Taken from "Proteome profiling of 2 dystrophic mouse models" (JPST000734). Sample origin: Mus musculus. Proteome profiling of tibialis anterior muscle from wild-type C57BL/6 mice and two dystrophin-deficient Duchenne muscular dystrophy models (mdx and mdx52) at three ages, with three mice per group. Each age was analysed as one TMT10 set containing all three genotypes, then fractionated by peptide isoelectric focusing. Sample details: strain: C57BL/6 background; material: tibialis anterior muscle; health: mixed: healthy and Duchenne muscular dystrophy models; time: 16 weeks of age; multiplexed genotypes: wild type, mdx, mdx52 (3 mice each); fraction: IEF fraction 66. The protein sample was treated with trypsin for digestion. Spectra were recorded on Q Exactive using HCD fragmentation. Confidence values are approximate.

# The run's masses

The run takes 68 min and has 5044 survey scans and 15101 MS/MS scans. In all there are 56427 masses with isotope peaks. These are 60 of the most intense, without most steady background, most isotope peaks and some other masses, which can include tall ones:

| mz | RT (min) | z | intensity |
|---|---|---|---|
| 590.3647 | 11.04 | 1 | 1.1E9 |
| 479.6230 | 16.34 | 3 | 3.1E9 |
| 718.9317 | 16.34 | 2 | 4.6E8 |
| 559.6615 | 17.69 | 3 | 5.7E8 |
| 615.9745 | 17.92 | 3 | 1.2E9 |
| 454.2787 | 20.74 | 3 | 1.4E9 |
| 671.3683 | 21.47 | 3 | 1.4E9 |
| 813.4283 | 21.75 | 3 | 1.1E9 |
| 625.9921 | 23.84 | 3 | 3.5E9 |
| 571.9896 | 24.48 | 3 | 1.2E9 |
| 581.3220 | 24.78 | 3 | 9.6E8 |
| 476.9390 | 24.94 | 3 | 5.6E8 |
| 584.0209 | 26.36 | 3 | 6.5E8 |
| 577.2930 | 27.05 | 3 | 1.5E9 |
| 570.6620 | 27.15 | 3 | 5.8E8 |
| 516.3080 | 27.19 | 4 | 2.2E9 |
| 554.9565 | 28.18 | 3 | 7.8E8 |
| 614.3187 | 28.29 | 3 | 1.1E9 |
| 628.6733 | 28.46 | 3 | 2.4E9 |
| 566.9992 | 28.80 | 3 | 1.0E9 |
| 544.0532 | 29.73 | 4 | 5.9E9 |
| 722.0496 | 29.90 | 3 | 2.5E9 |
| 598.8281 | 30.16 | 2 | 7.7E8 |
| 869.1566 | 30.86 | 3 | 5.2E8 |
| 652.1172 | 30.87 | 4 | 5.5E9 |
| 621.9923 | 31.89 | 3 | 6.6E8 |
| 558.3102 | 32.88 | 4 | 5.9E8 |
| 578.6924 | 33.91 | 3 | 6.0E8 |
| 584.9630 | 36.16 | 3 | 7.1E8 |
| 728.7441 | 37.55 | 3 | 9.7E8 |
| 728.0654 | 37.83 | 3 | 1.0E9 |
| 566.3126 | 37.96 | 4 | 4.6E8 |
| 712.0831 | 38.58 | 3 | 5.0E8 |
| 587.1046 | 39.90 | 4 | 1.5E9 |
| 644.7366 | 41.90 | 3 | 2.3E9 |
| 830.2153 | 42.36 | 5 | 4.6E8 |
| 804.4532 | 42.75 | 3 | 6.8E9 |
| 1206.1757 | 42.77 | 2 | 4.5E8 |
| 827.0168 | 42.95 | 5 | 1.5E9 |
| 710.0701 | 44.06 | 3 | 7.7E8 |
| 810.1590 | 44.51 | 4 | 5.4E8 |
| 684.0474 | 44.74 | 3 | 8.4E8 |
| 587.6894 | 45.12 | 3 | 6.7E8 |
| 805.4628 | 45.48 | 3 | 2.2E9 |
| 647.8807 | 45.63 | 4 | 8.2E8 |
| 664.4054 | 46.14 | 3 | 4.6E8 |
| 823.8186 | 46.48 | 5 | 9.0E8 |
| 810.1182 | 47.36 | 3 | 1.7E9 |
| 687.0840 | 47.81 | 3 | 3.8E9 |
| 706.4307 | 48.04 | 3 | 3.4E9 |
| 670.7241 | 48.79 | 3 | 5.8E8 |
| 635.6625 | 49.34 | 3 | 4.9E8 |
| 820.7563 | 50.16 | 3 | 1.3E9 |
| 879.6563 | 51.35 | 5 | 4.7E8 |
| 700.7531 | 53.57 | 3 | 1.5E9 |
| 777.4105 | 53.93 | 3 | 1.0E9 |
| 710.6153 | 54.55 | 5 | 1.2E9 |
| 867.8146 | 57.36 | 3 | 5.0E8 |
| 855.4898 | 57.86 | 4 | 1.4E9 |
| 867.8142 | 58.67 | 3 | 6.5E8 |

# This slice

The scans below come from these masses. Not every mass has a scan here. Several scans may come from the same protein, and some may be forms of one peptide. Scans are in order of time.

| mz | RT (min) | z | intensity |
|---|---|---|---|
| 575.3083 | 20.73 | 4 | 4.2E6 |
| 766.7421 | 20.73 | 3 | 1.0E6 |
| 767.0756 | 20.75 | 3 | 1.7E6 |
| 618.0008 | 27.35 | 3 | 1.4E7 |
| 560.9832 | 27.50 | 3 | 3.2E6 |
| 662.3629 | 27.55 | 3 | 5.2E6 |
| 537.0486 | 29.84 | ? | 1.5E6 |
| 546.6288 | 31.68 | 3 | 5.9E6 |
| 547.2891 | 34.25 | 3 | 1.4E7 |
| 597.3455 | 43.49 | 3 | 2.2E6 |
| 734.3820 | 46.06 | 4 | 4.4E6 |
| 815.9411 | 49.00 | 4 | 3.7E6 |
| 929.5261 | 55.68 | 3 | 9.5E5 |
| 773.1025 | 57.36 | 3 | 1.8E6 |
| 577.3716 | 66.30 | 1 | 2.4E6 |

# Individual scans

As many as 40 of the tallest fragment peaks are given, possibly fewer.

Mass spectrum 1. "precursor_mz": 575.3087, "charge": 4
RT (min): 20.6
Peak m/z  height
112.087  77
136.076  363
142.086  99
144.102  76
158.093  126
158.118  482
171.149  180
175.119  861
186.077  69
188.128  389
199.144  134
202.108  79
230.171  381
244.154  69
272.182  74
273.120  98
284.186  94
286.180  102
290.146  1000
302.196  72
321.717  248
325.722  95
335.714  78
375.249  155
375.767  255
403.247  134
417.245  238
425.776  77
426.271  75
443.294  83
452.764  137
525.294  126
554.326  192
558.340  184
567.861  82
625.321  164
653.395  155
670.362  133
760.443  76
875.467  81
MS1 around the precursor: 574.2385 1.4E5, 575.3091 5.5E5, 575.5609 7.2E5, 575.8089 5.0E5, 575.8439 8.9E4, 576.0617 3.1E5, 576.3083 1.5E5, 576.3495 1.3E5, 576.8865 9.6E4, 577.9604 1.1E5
Ion assignments:
175.119 → y1 +R
290.146 → y2 +D
525.294 → y7^2
443.294 → b2 +[TMT6plex]-RG
286.180 → b3^2 +Q
335.714 → b4^2 +V
417.245 → b5^2 +Y
452.764 → b6^2 +A
625.321 → b9^2 +TED
670.362 → b14^3
158.093 → y1-NH3
273.120 → y2-NH3
426.271 → b2-NH3
554.326 → b3-NH3
653.395 → b4-NH3
112.087 → immonium R-NH3
136.076 → immonium Y
230.171 → cleaved tag
Sequences that fit:
- [TMT6plex]-RGQVYATEDK[TMT6plex]TSVDDR, 0.99
Source protein: Popeye domain-containing protein 1 (Popdc1, Q9ES83)

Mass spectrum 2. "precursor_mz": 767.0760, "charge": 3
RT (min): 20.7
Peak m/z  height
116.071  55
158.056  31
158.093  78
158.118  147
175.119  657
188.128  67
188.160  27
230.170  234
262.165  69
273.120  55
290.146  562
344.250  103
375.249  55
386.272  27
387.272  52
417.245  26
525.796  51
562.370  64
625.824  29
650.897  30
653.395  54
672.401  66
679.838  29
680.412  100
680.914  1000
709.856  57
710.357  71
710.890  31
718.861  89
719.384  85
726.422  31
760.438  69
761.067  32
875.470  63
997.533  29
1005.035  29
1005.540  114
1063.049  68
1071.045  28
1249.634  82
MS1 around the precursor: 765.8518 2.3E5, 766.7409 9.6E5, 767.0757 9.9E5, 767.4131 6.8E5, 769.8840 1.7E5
Ion assignments:
175.119 → y1 +R
290.146 → y2 +D
386.272 → b1 +[TMT6plex]-R
417.245 → b5^2
1249.634 → b9
1005.035 → b14^2
158.093 → y1-NH3
273.120 → y2-NH3
653.395 → b4-NH3
761.067 → parent-NH3^3
230.170 → cleaved tag
1005.540 → b14^2 isotope
Sequences that fit:
- [TMT6plex]-RGQVYATEDK[TMT6plex]TSVDDR picked at isotope +1, 0.85
Source protein: Popeye domain-containing protein 1 (Popdc1, Q9ES83)

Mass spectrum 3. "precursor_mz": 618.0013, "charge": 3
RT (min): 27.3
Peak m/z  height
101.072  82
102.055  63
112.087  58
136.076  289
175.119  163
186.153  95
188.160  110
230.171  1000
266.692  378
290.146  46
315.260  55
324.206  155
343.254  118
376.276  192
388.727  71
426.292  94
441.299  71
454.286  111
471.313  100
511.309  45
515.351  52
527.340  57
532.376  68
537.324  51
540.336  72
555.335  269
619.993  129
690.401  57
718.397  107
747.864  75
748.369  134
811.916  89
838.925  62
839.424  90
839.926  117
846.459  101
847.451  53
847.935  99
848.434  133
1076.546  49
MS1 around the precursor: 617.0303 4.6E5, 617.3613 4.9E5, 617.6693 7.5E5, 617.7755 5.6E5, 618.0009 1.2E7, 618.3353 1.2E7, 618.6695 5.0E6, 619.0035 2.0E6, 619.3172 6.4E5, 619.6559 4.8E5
Ion assignments:
376.276 → y1 +K[TMT6plex]
532.376 → y2 +R
266.692 → y2^2
324.206 → y3^2 +D
388.727 → y4^2 +E
454.286 → b2 +[TMT6plex]-E[Dehydrated]L
555.335 → b3 +T
718.397 → b4 +Y
846.459 → b5 +Q
1076.546 → b7 +TE
515.351 → y2-NH3
537.324 → b3-H2O
426.292 → a2
527.340 → a3
690.401 → a4
101.072 → immonium Q
102.055 → immonium E
112.087 → immonium R-NH3
136.076 → immonium Y
230.171 → cleaved tag
Sequences that fit:
- [TMT6plex]-E[Dehydrated]LTYQTEEDRK[TMT6plex], 0.80
- [TMT6plex]-ELT[Dehydrated]YQTEEDRK[TMT6plex], 0.05
Source protein: Myosin-4 (Myh4, Q5SX39) (or a close relative)

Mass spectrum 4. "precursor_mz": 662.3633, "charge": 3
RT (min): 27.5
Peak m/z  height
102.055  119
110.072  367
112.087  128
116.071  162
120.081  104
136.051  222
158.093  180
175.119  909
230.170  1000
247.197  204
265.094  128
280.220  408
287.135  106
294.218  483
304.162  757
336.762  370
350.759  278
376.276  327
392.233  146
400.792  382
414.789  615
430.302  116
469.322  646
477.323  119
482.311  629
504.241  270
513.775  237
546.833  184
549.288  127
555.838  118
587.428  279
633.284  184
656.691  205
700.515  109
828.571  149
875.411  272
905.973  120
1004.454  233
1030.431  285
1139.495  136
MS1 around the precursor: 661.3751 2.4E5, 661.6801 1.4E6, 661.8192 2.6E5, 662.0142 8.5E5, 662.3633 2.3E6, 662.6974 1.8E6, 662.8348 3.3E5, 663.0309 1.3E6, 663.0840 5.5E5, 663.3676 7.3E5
Ion assignments:
175.119 → y1 +R
304.162 → y2 +E
504.241 → y4 +AE
633.284 → y5 +E
875.411 → y7 +LE
1004.454 → y8 +E
587.428 → b1 +[TMT6plex]-K[TMT6plex]
294.218 → b1^2
700.515 → b2 +I
350.759 → b2^2
828.571 → b3 +Q
414.789 → b3^2
555.838 → b5^2 +H[Oxidation]E
158.093 → y1-NH3
287.135 → y2-NH3
1139.495 → y9-H2O
482.311 → b4-H2O^2
546.833 → b5-H2O^2
656.691 → parent-NH3^3
102.055 → immonium E
110.072 → immonium H
112.087 → immonium R-NH3
230.170 → cleaved tag
Sequences that fit:
- [TMT6plex]-K[TMT6plex]IQH[Oxidation]ELEEAEER, 0.45
- [TMT6plex]-K[TMT6plex]LQH[Oxidation]ELEEAEER, 0.45
Source protein: Myosin-4 (Myh4, Q5SX39) (or a close relative)

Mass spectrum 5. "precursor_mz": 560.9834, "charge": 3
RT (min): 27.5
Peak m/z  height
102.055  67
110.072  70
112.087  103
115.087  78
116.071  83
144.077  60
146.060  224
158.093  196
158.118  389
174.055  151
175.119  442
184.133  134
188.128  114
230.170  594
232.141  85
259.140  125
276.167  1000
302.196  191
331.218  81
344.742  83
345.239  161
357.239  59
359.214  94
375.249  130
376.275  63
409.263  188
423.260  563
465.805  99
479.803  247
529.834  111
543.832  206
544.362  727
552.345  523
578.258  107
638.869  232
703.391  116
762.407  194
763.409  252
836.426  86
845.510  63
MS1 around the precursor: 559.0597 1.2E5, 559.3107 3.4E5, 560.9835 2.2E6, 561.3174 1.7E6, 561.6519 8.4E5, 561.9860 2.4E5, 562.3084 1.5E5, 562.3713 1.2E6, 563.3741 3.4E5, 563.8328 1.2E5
Ion assignments:
175.119 → y1 +R
276.167 → y2 +T
836.426 → y6
359.214 → b1 +[TMT6plex]-E
845.510 → b3 +K[TMT6plex]E
423.260 → b3^2
479.803 → b4^2 +I
543.832 → b5^2 +Q
638.869 → b6^2 +W[Trp->Kynurenin]
703.391 → b7^2 +E
158.093 → y1-NH3
259.140 → y2-NH3
578.258 → y4-NH3
331.218 → a1
102.055 → immonium E
112.087 → immonium R-NH3
230.170 → cleaved tag
Sequences that fit:
- [TMT6plex]-EK[TMT6plex]EIQW[Trp->Kynurenin]ETR, 0.90
Source protein: Oxysterol-binding protein-related protein 9 (Osbpl9, A2A8Z1)

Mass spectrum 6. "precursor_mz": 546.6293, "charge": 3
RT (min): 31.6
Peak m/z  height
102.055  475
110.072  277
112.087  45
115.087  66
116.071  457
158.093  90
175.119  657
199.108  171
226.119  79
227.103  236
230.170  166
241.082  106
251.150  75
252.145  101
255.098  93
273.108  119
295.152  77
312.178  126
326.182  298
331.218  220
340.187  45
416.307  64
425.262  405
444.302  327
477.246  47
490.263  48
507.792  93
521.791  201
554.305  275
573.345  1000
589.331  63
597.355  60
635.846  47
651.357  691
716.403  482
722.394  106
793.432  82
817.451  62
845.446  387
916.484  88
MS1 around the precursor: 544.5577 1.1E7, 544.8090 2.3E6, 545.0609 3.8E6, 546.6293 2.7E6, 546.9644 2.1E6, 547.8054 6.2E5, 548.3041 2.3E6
Ion assignments:
175.119 → y1 +R
312.178 → y2 +H
425.262 → y3 +I
554.305 → y4 +E
651.357 → y5 +P
326.182 → y5^2
722.394 → y6 +A
793.432 → y7 +A
331.218 → b1 +[TMT6plex]-T
444.302 → b2 +I
573.345 → b3 +E
716.403 → b4 +E[Methyl]
845.446 → b5 +E
916.484 → b6 +A
158.093 → y1-NH3
295.152 → y2-NH3
416.307 → a2
817.451 → a5
199.108 → PE-CO internal
227.103 → PE internal
251.150 → IH internal
255.098 → EE[Methyl]-H2O internal
273.108 → EE[Methyl] internal
340.187 → PEI internal
477.246 → PEIH internal
102.055 → immonium E
110.072 → immonium H
112.087 → immonium R-NH3
230.170 → cleaved tag
Sequences that fit:
- [TMT6plex]-TIEE[Methyl]EAAPEIHR, 0.90
Source protein: Voltage-dependent L-type calcium channel subunit alpha-1S (Cacna1s, Q02789)

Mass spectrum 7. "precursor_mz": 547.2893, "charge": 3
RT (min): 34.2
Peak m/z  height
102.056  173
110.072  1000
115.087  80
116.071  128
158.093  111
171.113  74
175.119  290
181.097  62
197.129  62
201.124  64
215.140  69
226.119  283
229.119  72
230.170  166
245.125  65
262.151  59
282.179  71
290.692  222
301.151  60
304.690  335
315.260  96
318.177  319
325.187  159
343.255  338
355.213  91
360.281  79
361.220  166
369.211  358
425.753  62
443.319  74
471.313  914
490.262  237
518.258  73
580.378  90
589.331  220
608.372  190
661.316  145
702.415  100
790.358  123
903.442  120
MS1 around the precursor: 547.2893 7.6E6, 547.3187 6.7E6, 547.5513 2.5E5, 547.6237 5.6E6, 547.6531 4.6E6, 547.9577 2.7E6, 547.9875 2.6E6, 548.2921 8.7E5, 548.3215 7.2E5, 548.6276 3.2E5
Ion assignments:
175.119 → y1 +R
318.177 → y2 +E[Methyl]
518.258 → y4 +AE
661.316 → y5 +E[Methyl]
790.358 → y6 +E
903.442 → y7 +L
343.255 → b1 +[TMT6plex]-I
471.313 → b2 +Q
608.372 → b3 +H
304.690 → b3^2
369.211 → b4^2 +E
425.753 → b5^2 +L
158.093 → y1-NH3
301.151 → y2-NH3
315.260 → a1
443.319 → a2
580.378 → a3
102.056 → immonium E
110.072 → immonium H
230.170 → cleaved tag
Sequences that fit:
- [TMT6plex]-IQHELEE[Methyl]AEE[Methyl]R, 0.45
- [TMT6plex]-LQHELEE[Methyl]AEE[Methyl]R, 0.45
Source protein: Myosin-4 (Myh4, Q5SX39) (or a close relative)

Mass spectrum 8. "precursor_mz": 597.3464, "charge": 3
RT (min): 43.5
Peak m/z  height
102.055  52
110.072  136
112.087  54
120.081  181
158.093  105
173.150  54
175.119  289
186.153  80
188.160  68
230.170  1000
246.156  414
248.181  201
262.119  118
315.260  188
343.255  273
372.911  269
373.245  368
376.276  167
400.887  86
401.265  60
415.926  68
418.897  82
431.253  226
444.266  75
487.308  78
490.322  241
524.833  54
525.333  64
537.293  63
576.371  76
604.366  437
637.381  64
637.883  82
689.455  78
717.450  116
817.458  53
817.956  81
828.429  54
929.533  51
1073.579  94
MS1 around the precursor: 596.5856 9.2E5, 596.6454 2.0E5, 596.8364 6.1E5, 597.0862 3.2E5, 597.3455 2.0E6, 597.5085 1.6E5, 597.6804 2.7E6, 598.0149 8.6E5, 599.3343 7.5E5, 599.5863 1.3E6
Ion assignments:
175.119 → y1 +R
246.156 → y2 +A
431.253 → y5^2 +EK[TMT6plex]E
1073.579 → y7 +PD
537.293 → y7^2
343.255 → b1 +[TMT6plex]-I
490.322 → b2 +F
604.366 → b3 +N
717.450 → b4 +I
929.533 → b6 +PD
158.093 → y1-NH3
315.260 → a1
576.371 → a3
689.455 → a4
262.119 → FN internal
487.308 → EK[TMT6plex] internal
828.429 → PDEK[TMT6plex]E internal
102.055 → immonium E
112.087 → immonium R-NH3
120.081 → immonium F
230.170 → cleaved tag
Sequences that fit:
- [TMT6plex]-IFNIPDEK[TMT6plex]EAR, 0.99
Source protein: Ubiquitin carboxyl-terminal hydrolase 15 (Usp15, Q8R5H1)

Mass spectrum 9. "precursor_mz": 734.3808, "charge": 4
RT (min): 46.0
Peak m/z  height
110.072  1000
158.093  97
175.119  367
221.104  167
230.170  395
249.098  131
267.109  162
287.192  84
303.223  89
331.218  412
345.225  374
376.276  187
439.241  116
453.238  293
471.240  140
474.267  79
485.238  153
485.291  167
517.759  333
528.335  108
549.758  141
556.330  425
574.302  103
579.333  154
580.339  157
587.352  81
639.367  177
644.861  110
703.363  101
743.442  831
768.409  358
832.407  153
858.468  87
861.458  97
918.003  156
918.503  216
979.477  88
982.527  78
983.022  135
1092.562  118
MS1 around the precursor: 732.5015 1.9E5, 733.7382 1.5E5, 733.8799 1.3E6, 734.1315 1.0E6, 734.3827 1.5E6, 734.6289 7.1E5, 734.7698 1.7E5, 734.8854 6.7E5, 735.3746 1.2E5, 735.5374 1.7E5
Ion assignments:
175.119 → y1 +R
345.225 → y3 +GI
474.267 → y4 +E
587.352 → y5 +L
743.442 → y7 +GV
858.468 → y8 +N[Deamidated]
331.218 → b1 +[TMT6plex]-T
485.291 → b3 +PG
556.330 → b4 +A
703.363 → b5 +M[Oxidation]
832.407 → b6 +E
485.238 → b7^2 +H
158.093 → y1-NH3
639.367 → b5-CH4SO
768.409 → b6-CH4SO
303.223 → a1
528.335 → a4
249.098 → EH-H2O internal
267.109 → EH internal
110.072 → immonium H
230.170 → cleaved tag
Sequences that fit:
- [TMT6plex]-TPGAM[Oxidation]EHSLVLHQLRC[Carbamidomethyl]N[Deamidated]GVLEGIR picked at isotope +1, 0.45
- [TMT6plex]-TPGAM[Oxidation]EHSLVLHQ[Deamidated]LRC[Carbamidomethyl]N[Deamidated]GVLEGIR, 0.35
Source protein: Myosin-3 (Myh3, P13541), if the peptide is right

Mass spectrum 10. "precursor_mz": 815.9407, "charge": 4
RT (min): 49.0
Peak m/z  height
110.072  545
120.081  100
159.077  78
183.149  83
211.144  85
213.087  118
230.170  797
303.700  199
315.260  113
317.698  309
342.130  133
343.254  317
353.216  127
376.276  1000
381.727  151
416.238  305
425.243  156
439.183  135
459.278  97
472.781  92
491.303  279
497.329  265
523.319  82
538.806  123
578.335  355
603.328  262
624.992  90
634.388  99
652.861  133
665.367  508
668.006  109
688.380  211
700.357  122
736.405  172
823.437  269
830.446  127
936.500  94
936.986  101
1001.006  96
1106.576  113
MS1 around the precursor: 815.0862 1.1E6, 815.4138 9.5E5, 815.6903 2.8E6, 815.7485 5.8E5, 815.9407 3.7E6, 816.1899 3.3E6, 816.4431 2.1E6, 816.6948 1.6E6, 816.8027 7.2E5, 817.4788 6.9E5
Ion assignments:
376.276 → y1 +K[TMT6plex]
491.303 → y2 +D
578.335 → y3 +S
665.367 → y4 +S
736.405 → y5 +A
823.437 → y6 +S
343.254 → b1 +[TMT6plex]-L
497.329 → b3 +PG
634.388 → b4 +H
317.698 → b4^2
353.216 → b5^2 +A
381.727 → b6^2 +G
425.243 → b7^2 +S
538.806 → b9^2 +IN
603.328 → b10^2 +E
652.861 → b11^2 +V
688.380 → b12^2 +A
830.446 → b14^2 +FH
1001.006 → b17^2 +PDE
416.238 → b7-H2O^2
472.781 → b8-H2O^2
315.260 → a1
159.077 → SA internal
183.149 → PI-CO internal
211.144 → PI internal
213.087 → PD internal
342.130 → PDE internal
439.183 → PDEP internal
110.072 → immonium H
120.081 → immonium F
230.170 → cleaved tag
Sequences that fit:
- [TMT6plex]-LPGHAGSINEVAFHPDEPIILSASSDK[TMT6plex] picked at isotope +1, 0.90
Source protein: U5 small nuclear ribonucleoprotein 40 kDa protein (Snrnp40, Q6PE01)

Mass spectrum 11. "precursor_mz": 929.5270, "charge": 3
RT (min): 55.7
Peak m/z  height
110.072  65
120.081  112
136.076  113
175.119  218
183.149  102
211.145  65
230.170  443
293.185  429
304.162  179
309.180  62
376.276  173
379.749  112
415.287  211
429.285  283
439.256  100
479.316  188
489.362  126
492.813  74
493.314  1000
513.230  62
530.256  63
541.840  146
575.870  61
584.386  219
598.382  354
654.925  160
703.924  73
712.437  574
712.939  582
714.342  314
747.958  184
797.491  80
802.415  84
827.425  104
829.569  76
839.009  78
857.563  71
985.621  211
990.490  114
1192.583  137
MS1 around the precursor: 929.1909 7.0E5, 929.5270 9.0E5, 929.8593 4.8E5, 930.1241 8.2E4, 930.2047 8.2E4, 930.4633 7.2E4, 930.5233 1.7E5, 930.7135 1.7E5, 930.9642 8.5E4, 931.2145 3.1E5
Ion assignments:
175.119 → y1 +R
304.162 → y2 +E
530.256 → y4 +PE
714.342 → y6 +PS
827.425 → y7 +L
990.490 → y8 +Y
1192.583 → y10 +TT
379.749 → b3^2 +[TMT6plex]-NK[TMT6plex]G
857.563 → b4 +V
429.285 → b4^2
985.621 → b5 +Q
493.314 → b5^2
541.840 → b6^2 +P
598.382 → b7^2 +L
654.925 → b8^2 +L
712.437 → b9^2 +D
747.958 → b10^2 +A
797.491 → b11^2 +V
513.230 → y4-NH3
703.924 → b9-NH3^2
839.009 → b12-H2O^2
829.569 → a4
183.149 → PL-CO internal
211.145 → PL internal
415.287 → K[TMT6plex]G internal
439.256 → PLLD internal
136.076 → immonium Y
230.170 → cleaved tag
712.939 → b9^2 isotope
Sequences that fit:
- [TMT6plex]-NK[TMT6plex]GVQPLLDAVTTYLPSPEER picked at isotope +1, 0.99
Source protein: Ribosome-releasing factor 2, mitochondrial (Gfm2, Q8R2Q4)

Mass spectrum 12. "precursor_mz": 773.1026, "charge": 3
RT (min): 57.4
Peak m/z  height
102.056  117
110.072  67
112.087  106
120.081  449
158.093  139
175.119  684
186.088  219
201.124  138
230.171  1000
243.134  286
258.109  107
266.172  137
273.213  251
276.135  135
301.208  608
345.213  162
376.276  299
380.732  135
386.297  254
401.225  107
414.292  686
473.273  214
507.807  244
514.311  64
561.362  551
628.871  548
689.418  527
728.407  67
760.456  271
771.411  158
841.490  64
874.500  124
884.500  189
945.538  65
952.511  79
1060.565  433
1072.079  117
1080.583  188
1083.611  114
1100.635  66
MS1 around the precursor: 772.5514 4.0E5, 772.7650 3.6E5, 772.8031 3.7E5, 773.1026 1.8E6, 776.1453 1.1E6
Ion assignments:
175.119 → y1 +R
266.172 → y4^2 +LSR
507.807 → y8^2
628.871 → y10^2 +LE
301.208 → b1 +[TMT6plex]-A
414.292 → b2 +I
561.362 → b3 +F
689.418 → b4 +Q
760.456 → b5 +A
874.500 → b6 +N
945.538 → b7 +A
1060.565 → b8 +D
158.093 → y1-NH3
401.225 → y3-NH3
514.311 → y4-NH3
771.411 → y6-NH3
884.500 → y7-NH3
273.213 → a1
386.297 → a2
186.088 → AN internal
201.124 → LS internal
243.134 → LE internal
258.109 → QE internal
276.135 → FQ internal
102.056 → immonium E
112.087 → immonium R-NH3
120.081 → immonium F
230.171 → cleaved tag
Sequences that fit:
- [TMT6plex]-AIFQANADLELLQELSRR picked at isotope +1, 0.99
Source protein: Protein phosphatase 1 regulatory subunit 3A (Ppp1r3a, Q99MR9)

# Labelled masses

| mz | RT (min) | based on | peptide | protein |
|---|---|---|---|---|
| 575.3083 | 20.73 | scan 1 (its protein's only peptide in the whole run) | [TMT6plex]-RGQVYATEDK[TMT6plex]TSVDDR | Popdc1 (rests on one peptide) |
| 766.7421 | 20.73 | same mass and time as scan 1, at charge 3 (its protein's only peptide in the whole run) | [TMT6plex]-RGQVYATEDK[TMT6plex]TSVDDR | Popdc1 (rests on one peptide) |
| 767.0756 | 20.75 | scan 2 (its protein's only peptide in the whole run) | [TMT6plex]-RGQVYATEDK[TMT6plex]TSVDDR picked at isotope +1 | Popdc1 (rests on one peptide) |
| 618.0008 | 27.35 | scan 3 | [TMT6plex]-E[Dehydrated]LTYQTEEDRK[TMT6plex] (site uncertain) | Myh4 (or a close relative) |
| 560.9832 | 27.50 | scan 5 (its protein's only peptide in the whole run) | [TMT6plex]-EK[TMT6plex]EIQW[Trp->Kynurenin]ETR | Osbpl9 (rests on one peptide) |
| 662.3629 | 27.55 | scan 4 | [TMT6plex]-K[TMT6plex]IQH[Oxidation]ELEEAEER (I or L uncertain) | Myh4 (or a close relative) |
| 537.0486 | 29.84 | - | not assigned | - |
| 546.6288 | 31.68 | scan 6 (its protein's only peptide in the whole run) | [TMT6plex]-TIEE[Methyl]EAAPEIHR | Cacna1s (rests on one peptide) |
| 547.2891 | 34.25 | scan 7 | [TMT6plex]-IQHELEE[Methyl]AEE[Methyl]R (I or L uncertain) | Myh4 (or a close relative) |
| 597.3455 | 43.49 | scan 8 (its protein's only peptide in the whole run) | [TMT6plex]-IFNIPDEK[TMT6plex]EAR | Usp15 (rests on one peptide) |
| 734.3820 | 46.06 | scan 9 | [TMT6plex]-TPGAM[Oxidation]EHSLVLHQLRC[Carbamidomethyl]N[Deamidated]GVLEGIR picked at isotope +1 (only a guess) | Myh3, if the peptide is right |
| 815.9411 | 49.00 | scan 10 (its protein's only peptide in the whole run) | [TMT6plex]-LPGHAGSINEVAFHPDEPIILSASSDK[TMT6plex] picked at isotope +1 | Snrnp40 (rests on one peptide) |
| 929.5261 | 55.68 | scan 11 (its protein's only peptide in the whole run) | [TMT6plex]-NK[TMT6plex]GVQPLLDAVTTYLPSPEER picked at isotope +1 | Gfm2 (rests on one peptide) |
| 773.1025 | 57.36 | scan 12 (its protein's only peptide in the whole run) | [TMT6plex]-AIFQANADLELLQELSRR picked at isotope +1 | Ppp1r3a (rests on one peptide) |
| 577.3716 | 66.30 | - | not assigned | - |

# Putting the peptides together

- Scans 3, 4 and 7: 3 peptides of Myosin-4 (Myh4, Q5SX39). These scans cover residues 1853-1863 and 1902-1913 of its 1939 residues. Each could also come from a close relative.